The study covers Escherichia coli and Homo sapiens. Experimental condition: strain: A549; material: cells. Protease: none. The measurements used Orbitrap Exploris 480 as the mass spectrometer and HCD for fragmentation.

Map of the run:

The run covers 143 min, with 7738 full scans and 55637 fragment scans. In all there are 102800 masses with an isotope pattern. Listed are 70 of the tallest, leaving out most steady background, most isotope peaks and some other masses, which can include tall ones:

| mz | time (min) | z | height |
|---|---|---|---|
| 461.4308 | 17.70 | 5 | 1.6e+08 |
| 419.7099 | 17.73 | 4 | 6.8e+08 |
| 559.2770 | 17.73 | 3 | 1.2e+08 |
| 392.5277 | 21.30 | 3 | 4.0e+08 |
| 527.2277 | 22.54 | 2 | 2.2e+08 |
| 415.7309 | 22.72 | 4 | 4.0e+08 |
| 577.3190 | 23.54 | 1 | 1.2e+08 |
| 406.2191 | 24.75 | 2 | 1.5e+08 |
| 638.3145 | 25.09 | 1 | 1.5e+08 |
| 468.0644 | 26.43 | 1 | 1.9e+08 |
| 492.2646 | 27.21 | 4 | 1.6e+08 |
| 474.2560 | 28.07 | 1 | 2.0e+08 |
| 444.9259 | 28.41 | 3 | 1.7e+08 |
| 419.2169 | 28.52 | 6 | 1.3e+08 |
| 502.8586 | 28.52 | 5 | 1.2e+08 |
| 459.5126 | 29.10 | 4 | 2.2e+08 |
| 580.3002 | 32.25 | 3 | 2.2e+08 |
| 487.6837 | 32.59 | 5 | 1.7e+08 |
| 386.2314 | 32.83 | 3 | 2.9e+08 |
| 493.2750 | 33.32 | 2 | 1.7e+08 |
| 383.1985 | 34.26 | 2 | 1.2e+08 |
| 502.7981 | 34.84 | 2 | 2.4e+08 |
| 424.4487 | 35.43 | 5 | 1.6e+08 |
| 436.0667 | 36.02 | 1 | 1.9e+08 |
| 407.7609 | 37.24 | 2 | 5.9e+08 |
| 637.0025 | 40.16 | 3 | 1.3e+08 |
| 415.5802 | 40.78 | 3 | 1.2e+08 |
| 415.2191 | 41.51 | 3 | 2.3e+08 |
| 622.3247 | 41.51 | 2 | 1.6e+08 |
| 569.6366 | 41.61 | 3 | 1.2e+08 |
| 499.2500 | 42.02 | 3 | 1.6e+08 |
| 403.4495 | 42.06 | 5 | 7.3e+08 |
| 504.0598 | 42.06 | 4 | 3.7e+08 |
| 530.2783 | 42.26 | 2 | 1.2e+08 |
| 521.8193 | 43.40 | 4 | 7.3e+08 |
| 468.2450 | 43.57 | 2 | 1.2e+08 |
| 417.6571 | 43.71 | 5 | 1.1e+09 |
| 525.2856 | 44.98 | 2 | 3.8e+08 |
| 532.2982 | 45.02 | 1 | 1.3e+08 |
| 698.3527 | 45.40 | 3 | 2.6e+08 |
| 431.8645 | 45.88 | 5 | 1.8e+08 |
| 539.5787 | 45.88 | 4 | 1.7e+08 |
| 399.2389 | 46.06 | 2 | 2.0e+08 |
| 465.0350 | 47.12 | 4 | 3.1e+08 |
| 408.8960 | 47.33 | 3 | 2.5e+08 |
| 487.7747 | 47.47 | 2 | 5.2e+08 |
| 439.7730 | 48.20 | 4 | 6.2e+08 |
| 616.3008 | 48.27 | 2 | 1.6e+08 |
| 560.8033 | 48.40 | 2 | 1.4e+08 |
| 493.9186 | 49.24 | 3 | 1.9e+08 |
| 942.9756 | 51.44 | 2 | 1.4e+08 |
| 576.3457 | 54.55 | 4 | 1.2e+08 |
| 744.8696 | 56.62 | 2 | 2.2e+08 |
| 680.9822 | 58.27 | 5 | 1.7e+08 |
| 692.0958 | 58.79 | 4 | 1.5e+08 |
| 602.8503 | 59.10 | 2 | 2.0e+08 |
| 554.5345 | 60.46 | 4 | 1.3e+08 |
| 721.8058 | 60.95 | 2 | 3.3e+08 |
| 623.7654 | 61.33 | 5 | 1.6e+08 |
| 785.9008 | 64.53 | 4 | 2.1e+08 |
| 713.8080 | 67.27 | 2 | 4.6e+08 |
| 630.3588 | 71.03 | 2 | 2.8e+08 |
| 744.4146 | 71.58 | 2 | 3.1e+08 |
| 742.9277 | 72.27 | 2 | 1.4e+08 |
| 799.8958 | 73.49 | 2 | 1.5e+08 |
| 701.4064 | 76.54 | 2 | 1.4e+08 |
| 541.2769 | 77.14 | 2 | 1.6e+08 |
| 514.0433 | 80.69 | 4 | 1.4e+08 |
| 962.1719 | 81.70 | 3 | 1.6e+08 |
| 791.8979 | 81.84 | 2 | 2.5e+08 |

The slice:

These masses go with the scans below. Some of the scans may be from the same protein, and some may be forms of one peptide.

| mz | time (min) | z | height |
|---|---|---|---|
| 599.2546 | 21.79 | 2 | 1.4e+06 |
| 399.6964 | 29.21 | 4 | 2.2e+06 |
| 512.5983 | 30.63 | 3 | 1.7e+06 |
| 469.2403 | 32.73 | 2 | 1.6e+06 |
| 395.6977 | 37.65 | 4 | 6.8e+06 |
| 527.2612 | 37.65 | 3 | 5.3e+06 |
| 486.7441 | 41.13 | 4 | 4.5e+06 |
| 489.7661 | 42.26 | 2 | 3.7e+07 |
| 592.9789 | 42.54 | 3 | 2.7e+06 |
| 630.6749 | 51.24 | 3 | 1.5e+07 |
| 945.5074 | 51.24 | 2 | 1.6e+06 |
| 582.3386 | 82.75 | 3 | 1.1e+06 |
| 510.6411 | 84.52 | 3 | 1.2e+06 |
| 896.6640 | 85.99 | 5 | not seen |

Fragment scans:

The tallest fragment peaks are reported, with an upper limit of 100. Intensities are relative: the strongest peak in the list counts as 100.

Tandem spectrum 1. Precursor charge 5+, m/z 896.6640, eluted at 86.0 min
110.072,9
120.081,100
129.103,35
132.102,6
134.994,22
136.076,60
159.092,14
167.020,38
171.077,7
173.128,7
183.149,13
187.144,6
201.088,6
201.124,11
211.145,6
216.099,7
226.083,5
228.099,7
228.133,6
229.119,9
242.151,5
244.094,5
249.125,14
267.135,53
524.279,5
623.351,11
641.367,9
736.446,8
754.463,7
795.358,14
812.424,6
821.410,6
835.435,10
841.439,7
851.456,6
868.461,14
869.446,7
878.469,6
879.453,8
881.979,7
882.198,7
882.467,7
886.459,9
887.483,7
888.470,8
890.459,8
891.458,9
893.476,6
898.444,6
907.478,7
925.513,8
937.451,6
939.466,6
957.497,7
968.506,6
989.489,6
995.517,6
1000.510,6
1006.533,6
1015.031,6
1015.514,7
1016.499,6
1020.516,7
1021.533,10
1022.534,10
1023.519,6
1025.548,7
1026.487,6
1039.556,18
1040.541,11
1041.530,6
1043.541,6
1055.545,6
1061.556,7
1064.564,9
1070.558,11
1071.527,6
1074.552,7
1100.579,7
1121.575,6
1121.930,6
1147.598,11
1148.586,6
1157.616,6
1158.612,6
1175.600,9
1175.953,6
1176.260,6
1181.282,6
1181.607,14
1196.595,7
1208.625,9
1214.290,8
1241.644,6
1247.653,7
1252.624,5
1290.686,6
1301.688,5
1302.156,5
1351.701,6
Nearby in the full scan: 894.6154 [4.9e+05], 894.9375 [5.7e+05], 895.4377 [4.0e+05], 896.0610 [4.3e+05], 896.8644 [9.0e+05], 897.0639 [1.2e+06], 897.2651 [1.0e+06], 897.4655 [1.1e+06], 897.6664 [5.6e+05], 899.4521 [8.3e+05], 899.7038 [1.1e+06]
Peak labels: nothing assigned
Leading candidate: unidentified

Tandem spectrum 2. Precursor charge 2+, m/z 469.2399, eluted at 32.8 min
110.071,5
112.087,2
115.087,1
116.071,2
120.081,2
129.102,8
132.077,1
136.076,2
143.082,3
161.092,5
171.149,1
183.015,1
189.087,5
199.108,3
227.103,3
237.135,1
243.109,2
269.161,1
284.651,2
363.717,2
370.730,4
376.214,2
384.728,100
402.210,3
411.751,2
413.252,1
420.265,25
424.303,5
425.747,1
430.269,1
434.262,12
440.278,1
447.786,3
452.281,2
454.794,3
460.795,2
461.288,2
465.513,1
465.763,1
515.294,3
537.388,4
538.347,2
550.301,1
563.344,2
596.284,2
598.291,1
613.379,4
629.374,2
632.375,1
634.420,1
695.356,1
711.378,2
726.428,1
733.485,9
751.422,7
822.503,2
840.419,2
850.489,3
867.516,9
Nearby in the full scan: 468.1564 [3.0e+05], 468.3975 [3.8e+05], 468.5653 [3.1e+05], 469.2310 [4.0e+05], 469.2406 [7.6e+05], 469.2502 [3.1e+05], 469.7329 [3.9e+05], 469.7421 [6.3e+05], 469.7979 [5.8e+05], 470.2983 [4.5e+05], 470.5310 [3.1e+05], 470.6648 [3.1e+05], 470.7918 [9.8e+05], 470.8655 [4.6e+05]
Peak labels:
- y2, 269.161
- y5, 598.291
- y6, 711.378
- y7, 840.419
- b2, 227.103
- a2, 199.108
- H immonium, 110.071
Leading candidate: PEINTNHL - 60%
Source protein: Isopentenyl-diphosphate Delta-isomerase 1 (IDI1, Q13907), if the peptide is right

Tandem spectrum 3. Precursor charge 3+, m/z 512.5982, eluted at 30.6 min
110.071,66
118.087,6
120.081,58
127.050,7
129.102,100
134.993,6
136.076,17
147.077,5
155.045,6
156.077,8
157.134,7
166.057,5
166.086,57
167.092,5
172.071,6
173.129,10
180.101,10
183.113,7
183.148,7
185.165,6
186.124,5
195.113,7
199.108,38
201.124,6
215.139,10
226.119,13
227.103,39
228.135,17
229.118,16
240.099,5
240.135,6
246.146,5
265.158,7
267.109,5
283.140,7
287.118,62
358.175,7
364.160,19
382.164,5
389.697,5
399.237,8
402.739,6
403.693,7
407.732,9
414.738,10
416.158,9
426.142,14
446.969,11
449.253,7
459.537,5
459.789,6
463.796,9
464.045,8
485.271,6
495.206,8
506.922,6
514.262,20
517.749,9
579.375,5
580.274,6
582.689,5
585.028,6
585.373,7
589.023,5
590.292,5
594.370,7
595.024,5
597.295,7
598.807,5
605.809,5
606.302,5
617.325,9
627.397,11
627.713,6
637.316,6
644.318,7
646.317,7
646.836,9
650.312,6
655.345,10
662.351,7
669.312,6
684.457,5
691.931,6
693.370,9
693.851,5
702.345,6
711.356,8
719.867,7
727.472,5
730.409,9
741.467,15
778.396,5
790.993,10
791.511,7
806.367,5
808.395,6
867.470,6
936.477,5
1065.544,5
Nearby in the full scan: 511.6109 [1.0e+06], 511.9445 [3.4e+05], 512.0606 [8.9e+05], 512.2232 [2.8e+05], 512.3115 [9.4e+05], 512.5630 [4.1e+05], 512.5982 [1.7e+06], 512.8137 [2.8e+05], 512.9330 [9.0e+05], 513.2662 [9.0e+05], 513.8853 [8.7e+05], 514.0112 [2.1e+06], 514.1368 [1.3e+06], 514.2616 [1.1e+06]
Peak labels:
- y1, 118.087
- y2, 246.146
- y5, 617.325
- y6, 730.409
- y7, 867.470
- y10++, 598.807
- y11++, 655.345
- y12++, 719.867
- b2, 227.103
- b6, 669.312
- b7++, 403.693
- b9++, 517.749
- y2-H2O, 228.135
- y2-NH3, 229.118
- y4-NH3, 485.271
- y10-NH3++, 590.292
- y11-NH3++, 646.836
- y12-NH3++, 711.356
- b11-NH3++, 637.316
- a2, 199.108
- precursor-NH3+++, 506.922
- H immonium, 110.071
Leading candidate: PEINTNHLDKQQV - 99%
Source protein: Isopentenyl-diphosphate Delta-isomerase 1 (IDI1, Q13907)

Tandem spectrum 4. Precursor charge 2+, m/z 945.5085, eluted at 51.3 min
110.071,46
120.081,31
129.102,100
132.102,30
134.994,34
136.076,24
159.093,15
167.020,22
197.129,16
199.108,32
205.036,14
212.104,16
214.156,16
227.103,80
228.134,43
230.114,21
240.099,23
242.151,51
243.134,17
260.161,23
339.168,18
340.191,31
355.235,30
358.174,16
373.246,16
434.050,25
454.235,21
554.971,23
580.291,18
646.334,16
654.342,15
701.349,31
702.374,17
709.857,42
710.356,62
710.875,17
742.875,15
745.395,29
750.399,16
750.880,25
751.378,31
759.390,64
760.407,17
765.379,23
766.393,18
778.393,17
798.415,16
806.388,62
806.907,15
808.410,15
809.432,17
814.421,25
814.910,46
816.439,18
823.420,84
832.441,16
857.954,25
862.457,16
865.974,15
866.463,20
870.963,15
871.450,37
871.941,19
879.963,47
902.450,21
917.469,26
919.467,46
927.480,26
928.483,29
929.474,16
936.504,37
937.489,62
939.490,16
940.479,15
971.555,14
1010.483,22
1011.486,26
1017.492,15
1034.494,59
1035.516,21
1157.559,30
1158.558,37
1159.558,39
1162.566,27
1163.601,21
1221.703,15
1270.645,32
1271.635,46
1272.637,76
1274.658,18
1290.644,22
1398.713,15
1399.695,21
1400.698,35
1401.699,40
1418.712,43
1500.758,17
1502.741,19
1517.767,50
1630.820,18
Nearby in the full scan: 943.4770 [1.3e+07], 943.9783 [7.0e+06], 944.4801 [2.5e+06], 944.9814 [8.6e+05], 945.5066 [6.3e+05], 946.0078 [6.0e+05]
Relative to scan 3, this peptide measures about 354.23 Da heavier. Shared peaks include that scan's b2. Shifted by that mass: that scan's y5 to 971.555 (y8 here), y7 to 1221.703 (y10 here).
Peak labels:
- y1, 132.102
- y3, 373.246
- y8, 971.555
- y10, 1221.703
- b2, 227.103
- b3, 340.191
- b4, 454.235
- b7, 806.388
- b8, 919.467
- b9, 1034.494
- b11, 1290.644
- b12, 1418.712
- b12++, 709.857
- b13, 1517.767
- b13++, 759.390
- b14++, 823.420
- b15++, 879.963
- y3-H2O, 355.235
- b11-H2O, 1272.637
- b12-H2O, 1400.698
- b12-NH3++, 701.349
- b13-NH3, 1500.758
- b13-NH3++, 750.880
- b14-H2O++, 814.421
- b14-NH3++, 814.910
- b15-H2O++, 870.963
- b15-NH3++, 871.450
- a2, 199.108
- precursor-H2O++, 936.504
- int QL-CO, 214.156
- int IN, 228.134
- int QL, 242.151
- int EI, 243.134
- H immonium, 110.071
- b12++ iso1, 710.356
- b13-NH3++ iso1, 751.378
- b12-H2O iso1, 1401.699
Leading candidate: PEINTNHLDKQQVQLL - 99%
Source protein: Isopentenyl-diphosphate Delta-isomerase 1 (IDI1, Q13907)

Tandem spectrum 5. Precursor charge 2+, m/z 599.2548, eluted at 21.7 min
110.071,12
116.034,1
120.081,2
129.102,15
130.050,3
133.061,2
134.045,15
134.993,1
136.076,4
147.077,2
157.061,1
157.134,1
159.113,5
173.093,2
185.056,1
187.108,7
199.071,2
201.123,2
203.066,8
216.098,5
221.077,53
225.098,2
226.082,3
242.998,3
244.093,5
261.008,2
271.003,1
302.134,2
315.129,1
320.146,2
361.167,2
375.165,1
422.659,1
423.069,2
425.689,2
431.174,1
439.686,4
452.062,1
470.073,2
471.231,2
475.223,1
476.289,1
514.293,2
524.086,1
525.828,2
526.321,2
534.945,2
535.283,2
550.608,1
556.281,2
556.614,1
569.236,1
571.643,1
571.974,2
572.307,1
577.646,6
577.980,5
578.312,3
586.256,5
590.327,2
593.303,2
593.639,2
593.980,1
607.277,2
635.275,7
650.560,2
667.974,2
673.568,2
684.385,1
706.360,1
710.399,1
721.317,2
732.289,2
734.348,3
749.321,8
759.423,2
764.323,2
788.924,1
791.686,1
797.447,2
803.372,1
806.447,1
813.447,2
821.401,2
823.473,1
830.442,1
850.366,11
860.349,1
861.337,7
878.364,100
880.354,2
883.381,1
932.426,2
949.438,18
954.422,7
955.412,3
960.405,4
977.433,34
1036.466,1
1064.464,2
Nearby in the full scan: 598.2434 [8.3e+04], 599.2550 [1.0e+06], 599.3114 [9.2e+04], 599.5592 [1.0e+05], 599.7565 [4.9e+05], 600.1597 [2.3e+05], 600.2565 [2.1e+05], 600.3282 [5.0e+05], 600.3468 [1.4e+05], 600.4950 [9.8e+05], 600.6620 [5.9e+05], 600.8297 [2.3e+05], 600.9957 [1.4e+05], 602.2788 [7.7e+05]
Peak labels:
- y1, 134.045
- y2, 221.077
- y3, 320.146
- y7, 883.381
- y8, 954.422
- b2, 244.093
- b3, 315.129
- b4, 471.231
- b5, 586.256
- b6, 749.321
- b6++, 375.165
- b7, 878.364
- b7++, 439.686
- b8, 977.433
- b9, 1064.464
- y1-H2O, 116.034
- y2-H2O, 203.066
- y3-H2O, 302.134
- y4-H2O, 431.174
- b2-H2O, 226.082
- b5-NH3, 569.236
- b6-NH3, 732.289
- b7-H2O, 860.349
- b7-NH3, 861.337
- b8-NH3, 960.405
- a2, 216.098
- a7, 850.366
- a8, 949.438
- a9, 1036.466
- int VS-CO, 159.113
- int VS, 187.108
- Y immonium, 136.076
Leading candidate: NEARDYEVSD - 99%
Source protein: Kinetochore protein Spc25 (SPC25, Q9HBM1)

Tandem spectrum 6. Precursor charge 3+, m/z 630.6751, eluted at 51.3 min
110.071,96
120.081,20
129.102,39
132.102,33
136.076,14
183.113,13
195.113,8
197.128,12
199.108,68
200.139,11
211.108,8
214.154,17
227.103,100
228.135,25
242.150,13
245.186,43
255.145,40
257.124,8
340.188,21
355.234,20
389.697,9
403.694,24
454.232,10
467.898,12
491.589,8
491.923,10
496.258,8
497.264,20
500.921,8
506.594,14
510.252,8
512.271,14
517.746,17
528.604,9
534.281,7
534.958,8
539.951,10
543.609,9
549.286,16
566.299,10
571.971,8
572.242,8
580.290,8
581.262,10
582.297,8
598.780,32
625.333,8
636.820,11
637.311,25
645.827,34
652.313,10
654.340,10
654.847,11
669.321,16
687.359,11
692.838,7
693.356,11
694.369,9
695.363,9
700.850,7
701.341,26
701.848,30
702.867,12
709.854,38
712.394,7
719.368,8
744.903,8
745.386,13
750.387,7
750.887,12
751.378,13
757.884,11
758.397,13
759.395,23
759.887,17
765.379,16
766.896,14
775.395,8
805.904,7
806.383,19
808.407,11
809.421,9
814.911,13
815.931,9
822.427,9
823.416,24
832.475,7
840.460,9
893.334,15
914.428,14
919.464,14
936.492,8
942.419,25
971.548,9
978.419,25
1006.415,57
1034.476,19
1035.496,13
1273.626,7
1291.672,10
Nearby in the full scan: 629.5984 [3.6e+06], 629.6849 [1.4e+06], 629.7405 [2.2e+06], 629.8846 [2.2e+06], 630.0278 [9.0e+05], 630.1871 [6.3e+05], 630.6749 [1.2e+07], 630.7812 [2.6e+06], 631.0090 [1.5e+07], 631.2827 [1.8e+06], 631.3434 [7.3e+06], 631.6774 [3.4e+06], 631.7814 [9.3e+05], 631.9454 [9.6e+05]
Same neutral mass as scan 4, in a different charge state and at about the same time. Shared peaks include that scan's b7, b8, b9, b12++, b13++, b14++, y1 and y8.
Peak labels:
- y1, 132.102
- y2, 245.186
- y8, 971.548
- y14++, 832.475
- b2, 227.103
- b3, 340.188
- b4, 454.232
- b6, 669.321
- b7, 806.383
- b7++, 403.694
- b8, 919.464
- b9, 1034.476
- b9++, 517.746
- b11++, 645.827
- b12++, 709.854
- b13++, 759.395
- b14++, 823.416
- y3-H2O, 355.234
- b11-NH3, 1273.626
- b11-H2O++, 636.820
- b11-NH3++, 637.311
- b12-H2O++, 700.850
- b12-NH3++, 701.341
- b13-H2O++, 750.387
- b13-NH3++, 750.887
- b14-NH3++, 814.911
- a2, 199.108
- int IN-CO, 200.139
- int QL-CO, 214.154
- int IN, 228.135
- int QL, 242.150
- int QQ, 257.124
- H immonium, 110.071
- b12-NH3++ iso1, 701.848
Leading candidate: PEINTNHLDKQQVQLL - 99%
Source protein: Isopentenyl-diphosphate Delta-isomerase 1 (IDI1, Q13907)

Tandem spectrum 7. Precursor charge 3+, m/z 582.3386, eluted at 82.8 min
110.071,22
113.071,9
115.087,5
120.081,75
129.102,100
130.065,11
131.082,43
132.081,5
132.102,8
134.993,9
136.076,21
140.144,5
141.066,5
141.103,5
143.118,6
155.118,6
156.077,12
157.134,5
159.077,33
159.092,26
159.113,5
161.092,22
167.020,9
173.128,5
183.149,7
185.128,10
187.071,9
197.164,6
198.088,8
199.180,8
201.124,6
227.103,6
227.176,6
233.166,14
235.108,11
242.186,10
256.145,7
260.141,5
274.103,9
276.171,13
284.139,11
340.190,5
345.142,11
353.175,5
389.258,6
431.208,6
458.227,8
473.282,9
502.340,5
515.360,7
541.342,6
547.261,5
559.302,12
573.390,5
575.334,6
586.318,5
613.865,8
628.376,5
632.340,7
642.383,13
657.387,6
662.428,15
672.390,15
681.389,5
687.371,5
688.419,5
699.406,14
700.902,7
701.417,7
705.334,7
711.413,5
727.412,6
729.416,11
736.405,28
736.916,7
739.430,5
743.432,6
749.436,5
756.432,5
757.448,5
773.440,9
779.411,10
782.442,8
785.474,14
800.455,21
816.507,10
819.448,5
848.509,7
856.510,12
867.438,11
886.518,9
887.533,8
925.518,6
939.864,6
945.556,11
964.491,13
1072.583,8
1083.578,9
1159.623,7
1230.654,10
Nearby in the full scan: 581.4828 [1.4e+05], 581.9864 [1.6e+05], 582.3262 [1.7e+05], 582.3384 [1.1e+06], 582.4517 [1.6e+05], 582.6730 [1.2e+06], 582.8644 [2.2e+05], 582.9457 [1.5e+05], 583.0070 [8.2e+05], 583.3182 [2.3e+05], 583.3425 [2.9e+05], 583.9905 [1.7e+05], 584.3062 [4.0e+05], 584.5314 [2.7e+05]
Peak labels:
- y2, 161.092
- y5, 515.360
- y6, 662.428
- y7, 848.509
- y8, 945.556
- y8++, 473.282
- b2, 159.077
- b4, 345.142
- b5, 458.227
- b6, 586.318
- b7, 699.406
- b8, 800.455
- b10, 1083.578
- b11, 1230.654
- b2-H2O, 141.066
- b3-H2O, 198.088
- b7-H2O, 681.389
- b8-H2O, 782.442
- b13-H2O++, 727.412
- a2, 131.082
- int SGE, 274.103
- int FKI, 389.258
- int PWF, 431.208
- int FKII, 502.340
- int PWFK, 559.302
- int WFKI, 575.334
- int PWFKI, 672.390
- int PWFKII, 785.474
- F immonium, 120.081
- W immonium, 159.092
Leading candidate: ASGEIKITPWFKIIAA - 99%
Source protein: Isopentenyl-diphosphate Delta-isomerase 1 (IDI1, Q13907)

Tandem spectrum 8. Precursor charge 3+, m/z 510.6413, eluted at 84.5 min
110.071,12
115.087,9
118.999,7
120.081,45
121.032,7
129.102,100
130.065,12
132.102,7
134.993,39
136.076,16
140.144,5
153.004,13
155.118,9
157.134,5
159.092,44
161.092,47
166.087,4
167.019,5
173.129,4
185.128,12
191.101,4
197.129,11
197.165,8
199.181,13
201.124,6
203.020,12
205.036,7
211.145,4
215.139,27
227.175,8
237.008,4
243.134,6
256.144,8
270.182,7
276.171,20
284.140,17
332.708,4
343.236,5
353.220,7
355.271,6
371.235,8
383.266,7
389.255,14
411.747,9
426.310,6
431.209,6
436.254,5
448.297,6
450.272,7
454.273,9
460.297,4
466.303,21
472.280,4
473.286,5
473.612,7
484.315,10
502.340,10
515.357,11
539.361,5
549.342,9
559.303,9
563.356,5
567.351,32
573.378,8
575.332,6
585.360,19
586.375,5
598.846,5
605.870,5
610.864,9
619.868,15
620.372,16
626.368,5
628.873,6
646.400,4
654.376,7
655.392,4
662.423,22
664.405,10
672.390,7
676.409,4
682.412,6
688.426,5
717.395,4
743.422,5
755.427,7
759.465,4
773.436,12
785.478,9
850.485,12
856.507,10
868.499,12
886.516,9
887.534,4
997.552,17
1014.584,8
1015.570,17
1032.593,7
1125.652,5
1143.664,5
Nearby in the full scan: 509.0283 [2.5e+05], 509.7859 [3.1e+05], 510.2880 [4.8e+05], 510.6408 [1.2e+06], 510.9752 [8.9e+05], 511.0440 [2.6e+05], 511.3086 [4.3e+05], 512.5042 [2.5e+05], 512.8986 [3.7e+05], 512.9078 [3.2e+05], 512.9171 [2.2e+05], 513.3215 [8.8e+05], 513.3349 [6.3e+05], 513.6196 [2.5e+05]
Against scan 7, the neutral mass is about 215.09 Da lighter. The peaks in common include scan 7's y2, y5, y6 and y8++. Shifted by that mass: that scan's b5 to 243.134 (b2 here), b6 to 371.235 (b3 here), b7 to 484.315 (b4 here), b8 to 585.360 (b5 here), b10 to 868.499 (b7 here).
Peak labels:
- y2, 161.092
- y5, 515.357
- y6, 662.423
- y8++, 473.286
- b2, 243.134
- b3, 371.235
- b4, 484.315
- b5, 585.360
- b6, 682.412
- b7, 868.499
- b8, 1015.570
- b9, 1143.664
- b10++, 628.873
- b3-H2O, 353.220
- b4-H2O, 466.303
- b5-H2O, 567.351
- b6-H2O, 664.405
- b6-H2O++, 332.708
- b7-H2O, 850.485
- b8-H2O, 997.552
- b9-H2O, 1125.652
- b10-H2O++, 619.868
- b10-NH3++, 620.372
- b11-H2O++, 676.409
- a2, 215.139
- a3, 343.236
- int IKI, 355.271
- int FKI, 389.255
- int KIIA, 426.310
- int PWF, 431.209
- int FKII, 502.340
- int PWFK, 559.303
- int WFKI, 575.332
- int PWFKI, 672.390
- int PWFKII, 785.478
- F immonium, 120.081
- W immonium, 159.092
Leading candidate: EIKITPWFKIIAA - 99%
Source protein: Isopentenyl-diphosphate Delta-isomerase 1 (IDI1, Q13907)

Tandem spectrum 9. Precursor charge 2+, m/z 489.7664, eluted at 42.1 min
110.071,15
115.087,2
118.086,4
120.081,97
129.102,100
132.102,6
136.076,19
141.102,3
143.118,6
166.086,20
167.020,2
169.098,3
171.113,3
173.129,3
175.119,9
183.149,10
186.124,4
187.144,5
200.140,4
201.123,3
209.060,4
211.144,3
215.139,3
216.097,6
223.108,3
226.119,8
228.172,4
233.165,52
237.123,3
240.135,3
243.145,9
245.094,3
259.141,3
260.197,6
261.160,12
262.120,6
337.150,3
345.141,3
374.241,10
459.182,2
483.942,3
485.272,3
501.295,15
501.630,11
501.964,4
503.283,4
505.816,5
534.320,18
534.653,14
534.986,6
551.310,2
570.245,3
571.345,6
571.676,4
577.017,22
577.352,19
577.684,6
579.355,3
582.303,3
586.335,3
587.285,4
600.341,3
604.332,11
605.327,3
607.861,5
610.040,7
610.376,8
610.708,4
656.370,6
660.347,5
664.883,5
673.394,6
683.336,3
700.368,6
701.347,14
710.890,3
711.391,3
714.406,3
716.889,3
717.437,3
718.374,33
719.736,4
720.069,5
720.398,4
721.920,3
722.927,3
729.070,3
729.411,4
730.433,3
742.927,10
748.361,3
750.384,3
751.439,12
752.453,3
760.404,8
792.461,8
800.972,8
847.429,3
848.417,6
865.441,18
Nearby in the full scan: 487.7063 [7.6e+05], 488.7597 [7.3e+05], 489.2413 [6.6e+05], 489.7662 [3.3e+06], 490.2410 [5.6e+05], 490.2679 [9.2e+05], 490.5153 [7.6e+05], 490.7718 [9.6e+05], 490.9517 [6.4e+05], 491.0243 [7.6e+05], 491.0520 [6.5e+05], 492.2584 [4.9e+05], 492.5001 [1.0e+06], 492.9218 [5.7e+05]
Peak labels:
- y1, 132.102
- y2, 260.197
- y3, 374.241
- y4, 503.283
- y5, 604.332
- y6, 718.374
- y7, 865.441
- b2, 261.160
- b7, 847.429
- y4-H2O, 485.272
- y6-H2O, 700.368
- y6-NH3, 701.347
- y7-NH3, 848.417
- b5-H2O, 587.285
- a2, 233.165
- int NTE, 345.141
- int NTEN, 459.182
- F immonium, 120.081
Leading candidate: LFNTENKL - 99%
Source protein: Isopentenyl-diphosphate Delta-isomerase 1 (IDI1, Q13907)

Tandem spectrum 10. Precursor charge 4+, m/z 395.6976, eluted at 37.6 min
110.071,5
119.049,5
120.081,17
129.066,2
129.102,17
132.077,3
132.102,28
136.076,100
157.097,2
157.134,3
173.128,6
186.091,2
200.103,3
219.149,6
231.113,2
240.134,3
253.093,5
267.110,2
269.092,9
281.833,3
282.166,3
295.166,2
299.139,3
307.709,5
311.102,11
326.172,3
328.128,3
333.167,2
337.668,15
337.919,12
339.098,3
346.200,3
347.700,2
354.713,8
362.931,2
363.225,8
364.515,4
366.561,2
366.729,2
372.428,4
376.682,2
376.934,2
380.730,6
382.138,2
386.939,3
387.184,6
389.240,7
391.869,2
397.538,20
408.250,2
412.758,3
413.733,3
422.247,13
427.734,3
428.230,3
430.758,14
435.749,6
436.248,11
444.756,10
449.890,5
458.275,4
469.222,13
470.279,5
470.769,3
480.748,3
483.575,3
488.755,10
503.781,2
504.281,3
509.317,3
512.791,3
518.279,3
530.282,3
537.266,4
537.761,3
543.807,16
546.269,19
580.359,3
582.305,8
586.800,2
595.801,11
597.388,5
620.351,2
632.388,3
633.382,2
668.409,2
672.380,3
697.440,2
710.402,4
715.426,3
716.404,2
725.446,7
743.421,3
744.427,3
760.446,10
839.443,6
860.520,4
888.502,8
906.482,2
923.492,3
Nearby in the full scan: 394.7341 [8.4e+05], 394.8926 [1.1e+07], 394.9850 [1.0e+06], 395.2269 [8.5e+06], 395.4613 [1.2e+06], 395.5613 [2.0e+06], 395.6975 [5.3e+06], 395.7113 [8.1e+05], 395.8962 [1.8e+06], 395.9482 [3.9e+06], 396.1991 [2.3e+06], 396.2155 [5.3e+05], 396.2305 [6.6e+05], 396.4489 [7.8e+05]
Peak labels:
- y3, 469.222
- y4, 582.305
- y5, 710.402
- y6, 839.443
- y7++, 488.755
- y7+++, 326.172
- y8++, 546.269
- y8+++, 364.515
- y9++, 595.801
- y9+++, 397.538
- y8-H2O++, 537.266
- y8-NH3++, 537.761
- y9-H2O++, 586.800
- int DHE, 382.138
- H immonium, 110.071
- F immonium, 120.081
- Y immonium, 136.076
Leading candidate: NQFVDHEKIYRM - 99%
Source protein: Isopentenyl-diphosphate Delta-isomerase 1 (IDI1, Q13907)

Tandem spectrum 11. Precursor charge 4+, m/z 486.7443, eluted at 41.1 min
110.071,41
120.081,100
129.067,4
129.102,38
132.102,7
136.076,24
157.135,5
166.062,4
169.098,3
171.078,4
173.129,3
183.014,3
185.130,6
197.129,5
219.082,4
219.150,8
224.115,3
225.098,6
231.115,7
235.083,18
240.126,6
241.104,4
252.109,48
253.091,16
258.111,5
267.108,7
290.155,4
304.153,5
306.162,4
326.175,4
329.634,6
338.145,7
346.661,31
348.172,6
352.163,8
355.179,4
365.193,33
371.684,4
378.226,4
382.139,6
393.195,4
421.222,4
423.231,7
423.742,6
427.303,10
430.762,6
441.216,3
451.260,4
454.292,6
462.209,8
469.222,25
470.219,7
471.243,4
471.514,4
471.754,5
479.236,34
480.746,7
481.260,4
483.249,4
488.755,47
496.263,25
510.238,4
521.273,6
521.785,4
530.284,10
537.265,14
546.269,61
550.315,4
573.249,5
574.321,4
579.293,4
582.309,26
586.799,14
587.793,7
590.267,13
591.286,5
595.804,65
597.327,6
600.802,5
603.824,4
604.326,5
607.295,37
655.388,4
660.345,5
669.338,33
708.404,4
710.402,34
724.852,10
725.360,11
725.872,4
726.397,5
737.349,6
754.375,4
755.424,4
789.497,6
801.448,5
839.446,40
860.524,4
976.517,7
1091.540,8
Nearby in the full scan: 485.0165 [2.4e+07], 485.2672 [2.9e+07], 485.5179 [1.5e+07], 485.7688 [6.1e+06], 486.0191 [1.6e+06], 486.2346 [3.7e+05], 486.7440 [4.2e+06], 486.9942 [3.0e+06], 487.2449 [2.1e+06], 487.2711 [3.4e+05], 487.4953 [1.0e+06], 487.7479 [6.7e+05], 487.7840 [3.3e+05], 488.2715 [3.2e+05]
Compared with scan 10, this peptide measures about 364.19 Da heavier. Recurring here: that scan's y3, y4, y5, y6, y7++, y7+++, y8++ and y9++.
Peak labels:
- y2, 306.162
- y3, 469.222
- y4, 582.309
- y5, 710.402
- y6, 839.446
- y7++, 488.755
- y7+++, 326.175
- y8, 1091.540
- y8++, 546.269
- y9++, 595.804
- y10++, 669.338
- b2, 252.109
- b3, 365.193
- b4, 479.236
- b5, 607.295
- b5++, 304.153
- y8-H2O++, 537.265
- y9-H2O++, 586.799
- y11-NH3++, 724.852
- b2-NH3, 235.083
- b3-NH3, 348.172
- b4-NH3, 462.209
- b4-H2O++, 231.115
- b5-NH3, 590.267
- a2, 224.115
- int HE, 267.108
- int VDH, 352.163
- int DHE, 382.139
- H immonium, 110.071
- F immonium, 120.081
- Y immonium, 136.076
- y11-NH3++ iso1, 725.360
Leading candidate: NHLNQFVDHEKIYRM - 99%
Source protein: Isopentenyl-diphosphate Delta-isomerase 1 (IDI1, Q13907)

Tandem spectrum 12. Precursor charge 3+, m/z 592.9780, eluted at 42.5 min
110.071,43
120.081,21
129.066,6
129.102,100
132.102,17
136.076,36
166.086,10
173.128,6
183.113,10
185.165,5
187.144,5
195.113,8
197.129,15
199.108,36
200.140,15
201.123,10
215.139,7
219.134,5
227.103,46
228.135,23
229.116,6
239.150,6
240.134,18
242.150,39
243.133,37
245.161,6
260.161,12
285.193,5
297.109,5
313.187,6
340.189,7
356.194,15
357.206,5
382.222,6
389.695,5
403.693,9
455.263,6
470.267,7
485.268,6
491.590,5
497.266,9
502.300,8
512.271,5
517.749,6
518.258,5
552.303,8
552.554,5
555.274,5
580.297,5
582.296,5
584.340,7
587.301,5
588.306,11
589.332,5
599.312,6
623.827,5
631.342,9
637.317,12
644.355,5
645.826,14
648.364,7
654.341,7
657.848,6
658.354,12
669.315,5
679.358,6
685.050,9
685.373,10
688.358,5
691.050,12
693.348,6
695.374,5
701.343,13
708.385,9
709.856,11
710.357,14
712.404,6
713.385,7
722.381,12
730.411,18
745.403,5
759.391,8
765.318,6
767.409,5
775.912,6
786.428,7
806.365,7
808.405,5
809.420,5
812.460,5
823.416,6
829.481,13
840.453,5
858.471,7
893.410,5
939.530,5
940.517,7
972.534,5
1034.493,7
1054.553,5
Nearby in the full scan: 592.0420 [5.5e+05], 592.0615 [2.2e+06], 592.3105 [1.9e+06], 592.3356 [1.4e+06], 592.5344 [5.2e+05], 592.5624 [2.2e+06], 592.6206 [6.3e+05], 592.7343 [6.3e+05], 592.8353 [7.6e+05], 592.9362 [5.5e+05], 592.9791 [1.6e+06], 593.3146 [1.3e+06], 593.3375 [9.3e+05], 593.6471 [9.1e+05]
Compared with scan 4, the neutral mass is about 113.09 Da lighter. Recurring here: scan 4's b2, b3, b9, b12++, b13++, b14++ and y1. Moved by the same mass: that scan's y3 to 260.161 (y2 here), y8 to 858.471 (y7 here).
Peak labels:
- y1, 132.102
- y2, 260.161
- y7, 858.471
- y13++, 775.912
- b2, 227.103
- b3, 340.189
- b5, 555.274
- b6, 669.315
- b7++, 403.693
- b9, 1034.493
- b9++, 517.749
- b11++, 645.826
- b12++, 709.856
- b13++, 759.391
- b14++, 823.416
- y2-H2O, 242.150
- y2-NH3, 243.133
- y4-NH3, 470.267
- y13-NH3++, 767.409
- b11-NH3++, 637.317
- b12-NH3++, 701.343
- a2, 199.108
- precursor-NH3+++, 587.301
- int QQV, 356.194
- H immonium, 110.071
- b12++ iso1, 710.357
Leading candidate: PEINTNHLDKQQVQL - 99%
Source protein: Isopentenyl-diphosphate Delta-isomerase 1 (IDI1, Q13907)

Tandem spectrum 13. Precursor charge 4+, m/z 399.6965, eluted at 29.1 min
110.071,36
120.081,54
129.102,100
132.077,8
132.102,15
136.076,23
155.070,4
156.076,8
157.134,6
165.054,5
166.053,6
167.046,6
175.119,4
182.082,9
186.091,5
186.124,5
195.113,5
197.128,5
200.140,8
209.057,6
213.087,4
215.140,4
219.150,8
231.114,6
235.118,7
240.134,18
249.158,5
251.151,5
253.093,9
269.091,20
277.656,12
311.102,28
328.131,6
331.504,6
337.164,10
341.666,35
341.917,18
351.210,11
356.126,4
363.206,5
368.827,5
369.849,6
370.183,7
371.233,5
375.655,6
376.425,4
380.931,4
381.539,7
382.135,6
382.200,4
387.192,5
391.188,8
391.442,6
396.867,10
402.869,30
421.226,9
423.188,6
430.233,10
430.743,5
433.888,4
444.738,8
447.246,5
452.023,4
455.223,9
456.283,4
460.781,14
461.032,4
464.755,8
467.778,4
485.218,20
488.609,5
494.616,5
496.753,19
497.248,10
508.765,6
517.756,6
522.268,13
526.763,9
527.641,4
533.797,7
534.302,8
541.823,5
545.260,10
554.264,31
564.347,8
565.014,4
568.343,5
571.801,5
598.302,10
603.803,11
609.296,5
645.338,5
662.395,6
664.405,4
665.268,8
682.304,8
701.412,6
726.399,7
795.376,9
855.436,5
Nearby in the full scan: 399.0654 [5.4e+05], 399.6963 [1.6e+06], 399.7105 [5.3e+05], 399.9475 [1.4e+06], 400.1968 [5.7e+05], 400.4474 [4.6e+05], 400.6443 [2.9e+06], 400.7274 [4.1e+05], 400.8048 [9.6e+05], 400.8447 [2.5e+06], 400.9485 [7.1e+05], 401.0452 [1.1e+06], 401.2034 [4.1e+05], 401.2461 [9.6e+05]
Against scan 10, this peptide measures about 16.00 Da heavier. Moved by the same mass, divided by the ion's charge: scan 10's y3 to 485.218, y4 to 598.302, y5 to 726.399, y6 to 855.436, y7++ to 496.753.
Peak labels:
- y1, 166.053
- y3, 485.218
- y4, 598.302
- y5, 726.399
- y6, 855.436
- y7++, 496.753
- y7+++, 331.504
- y8++, 554.264
- y8+++, 369.849
- y9++, 603.803
- y9+++, 402.869
- y4-CH4SO, 534.302
- y5-CH4SO, 662.395
- y7-CH4SO++, 464.755
- y8-CH4SO++, 522.268
- y8-H2O++, 545.260
- y9-CH4SO++, 571.801
- int DHE, 382.135
- H immonium, 110.071
- F immonium, 120.081
- Y immonium, 136.076
- y8+++ iso1, 370.183
Leading candidate: NQFVDHEKIYRM[+15.9949] - 99%
Source protein: Isopentenyl-diphosphate Delta-isomerase 1 (IDI1, Q13907)

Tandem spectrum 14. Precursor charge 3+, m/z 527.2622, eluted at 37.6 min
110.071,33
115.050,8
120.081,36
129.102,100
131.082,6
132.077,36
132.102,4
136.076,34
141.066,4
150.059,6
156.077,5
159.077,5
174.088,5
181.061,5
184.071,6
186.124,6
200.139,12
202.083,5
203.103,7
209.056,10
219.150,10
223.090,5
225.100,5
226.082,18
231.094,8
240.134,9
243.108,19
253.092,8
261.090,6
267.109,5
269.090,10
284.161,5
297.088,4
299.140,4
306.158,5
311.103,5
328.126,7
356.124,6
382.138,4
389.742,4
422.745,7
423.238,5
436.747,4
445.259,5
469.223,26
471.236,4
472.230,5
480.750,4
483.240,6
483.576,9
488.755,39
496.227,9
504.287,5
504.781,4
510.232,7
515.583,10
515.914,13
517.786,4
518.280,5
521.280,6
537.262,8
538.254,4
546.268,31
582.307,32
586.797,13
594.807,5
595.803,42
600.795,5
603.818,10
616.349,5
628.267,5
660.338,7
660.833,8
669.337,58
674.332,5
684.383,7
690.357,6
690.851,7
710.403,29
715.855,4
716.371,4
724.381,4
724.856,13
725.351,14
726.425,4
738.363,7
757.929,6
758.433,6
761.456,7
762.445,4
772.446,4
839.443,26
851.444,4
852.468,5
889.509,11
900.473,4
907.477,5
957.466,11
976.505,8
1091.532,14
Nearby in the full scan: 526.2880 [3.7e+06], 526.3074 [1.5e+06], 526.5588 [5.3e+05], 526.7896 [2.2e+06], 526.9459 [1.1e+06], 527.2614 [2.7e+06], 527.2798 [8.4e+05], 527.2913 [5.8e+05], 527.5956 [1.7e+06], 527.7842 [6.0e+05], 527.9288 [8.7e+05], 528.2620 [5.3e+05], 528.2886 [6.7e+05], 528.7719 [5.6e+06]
The same neutral mass as scan 10, in a different charge state and at about the same time. The peaks in common include that scan's y3, y4, y5, y6, y7++, y8++ and y9++.
Peak labels:
- y1, 150.059
- y2, 306.158
- y3, 469.223
- y4, 582.307
- y5, 710.403
- y6, 839.443
- y7, 976.505
- y7++, 488.755
- y8, 1091.532
- y8++, 546.268
- y9++, 595.803
- y10++, 669.337
- b2, 243.108
- b11++, 715.855
- y8-H2O++, 537.262
- y9-H2O++, 586.797
- y10-H2O++, 660.338
- y11-NH3++, 724.856
- b2-H2O, 225.100
- b2-NH3, 226.082
- b4-H2O, 471.236
- int DH, 253.092
- int HE, 267.109
- int DHE, 382.138
- int DHEK, 510.232
- H immonium, 110.071
- F immonium, 120.081
- Y immonium, 136.076
Leading candidate: NQFVDHEKIYRM - 99%
Source protein: Isopentenyl-diphosphate Delta-isomerase 1 (IDI1, Q13907)

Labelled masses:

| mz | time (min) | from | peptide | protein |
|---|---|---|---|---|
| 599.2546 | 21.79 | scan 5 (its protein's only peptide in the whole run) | NEARDYEVSD | SPC25 (rests on one peptide) |
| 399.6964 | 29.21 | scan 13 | NQFVDHEKIYRM[+15.9949] | IDI1 |
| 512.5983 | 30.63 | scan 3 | PEINTNHLDKQQV | IDI1 |
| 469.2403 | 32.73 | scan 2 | PEINTNHL (uncertain) | IDI1, if the peptide is right |
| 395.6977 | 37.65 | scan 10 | NQFVDHEKIYRM | IDI1 |
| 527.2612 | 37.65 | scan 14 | NQFVDHEKIYRM | IDI1 |
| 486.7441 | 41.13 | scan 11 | NHLNQFVDHEKIYRM | IDI1 |
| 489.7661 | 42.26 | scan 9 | LFNTENKL | IDI1 |
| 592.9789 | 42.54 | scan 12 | PEINTNHLDKQQVQL | IDI1 |
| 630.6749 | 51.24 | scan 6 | PEINTNHLDKQQVQLL | IDI1 |
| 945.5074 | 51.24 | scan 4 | PEINTNHLDKQQVQLL | IDI1 |
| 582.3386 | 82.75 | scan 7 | ASGEIKITPWFKIIAA | IDI1 |
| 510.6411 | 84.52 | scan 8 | EIKITPWFKIIAA | IDI1 |
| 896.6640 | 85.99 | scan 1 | not assigned | - |

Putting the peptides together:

- Scans 3, 4, 6, 7, 8, 9, 10, 11, 12, 13 and 14: 8 peptides of Isopentenyl-diphosphate Delta-isomerase 1 (IDI1, Q13907). These scans cover residues 2-17, 58-65, 187-202 and 213-227 of its 227 residues. Scan 2 may belong here too.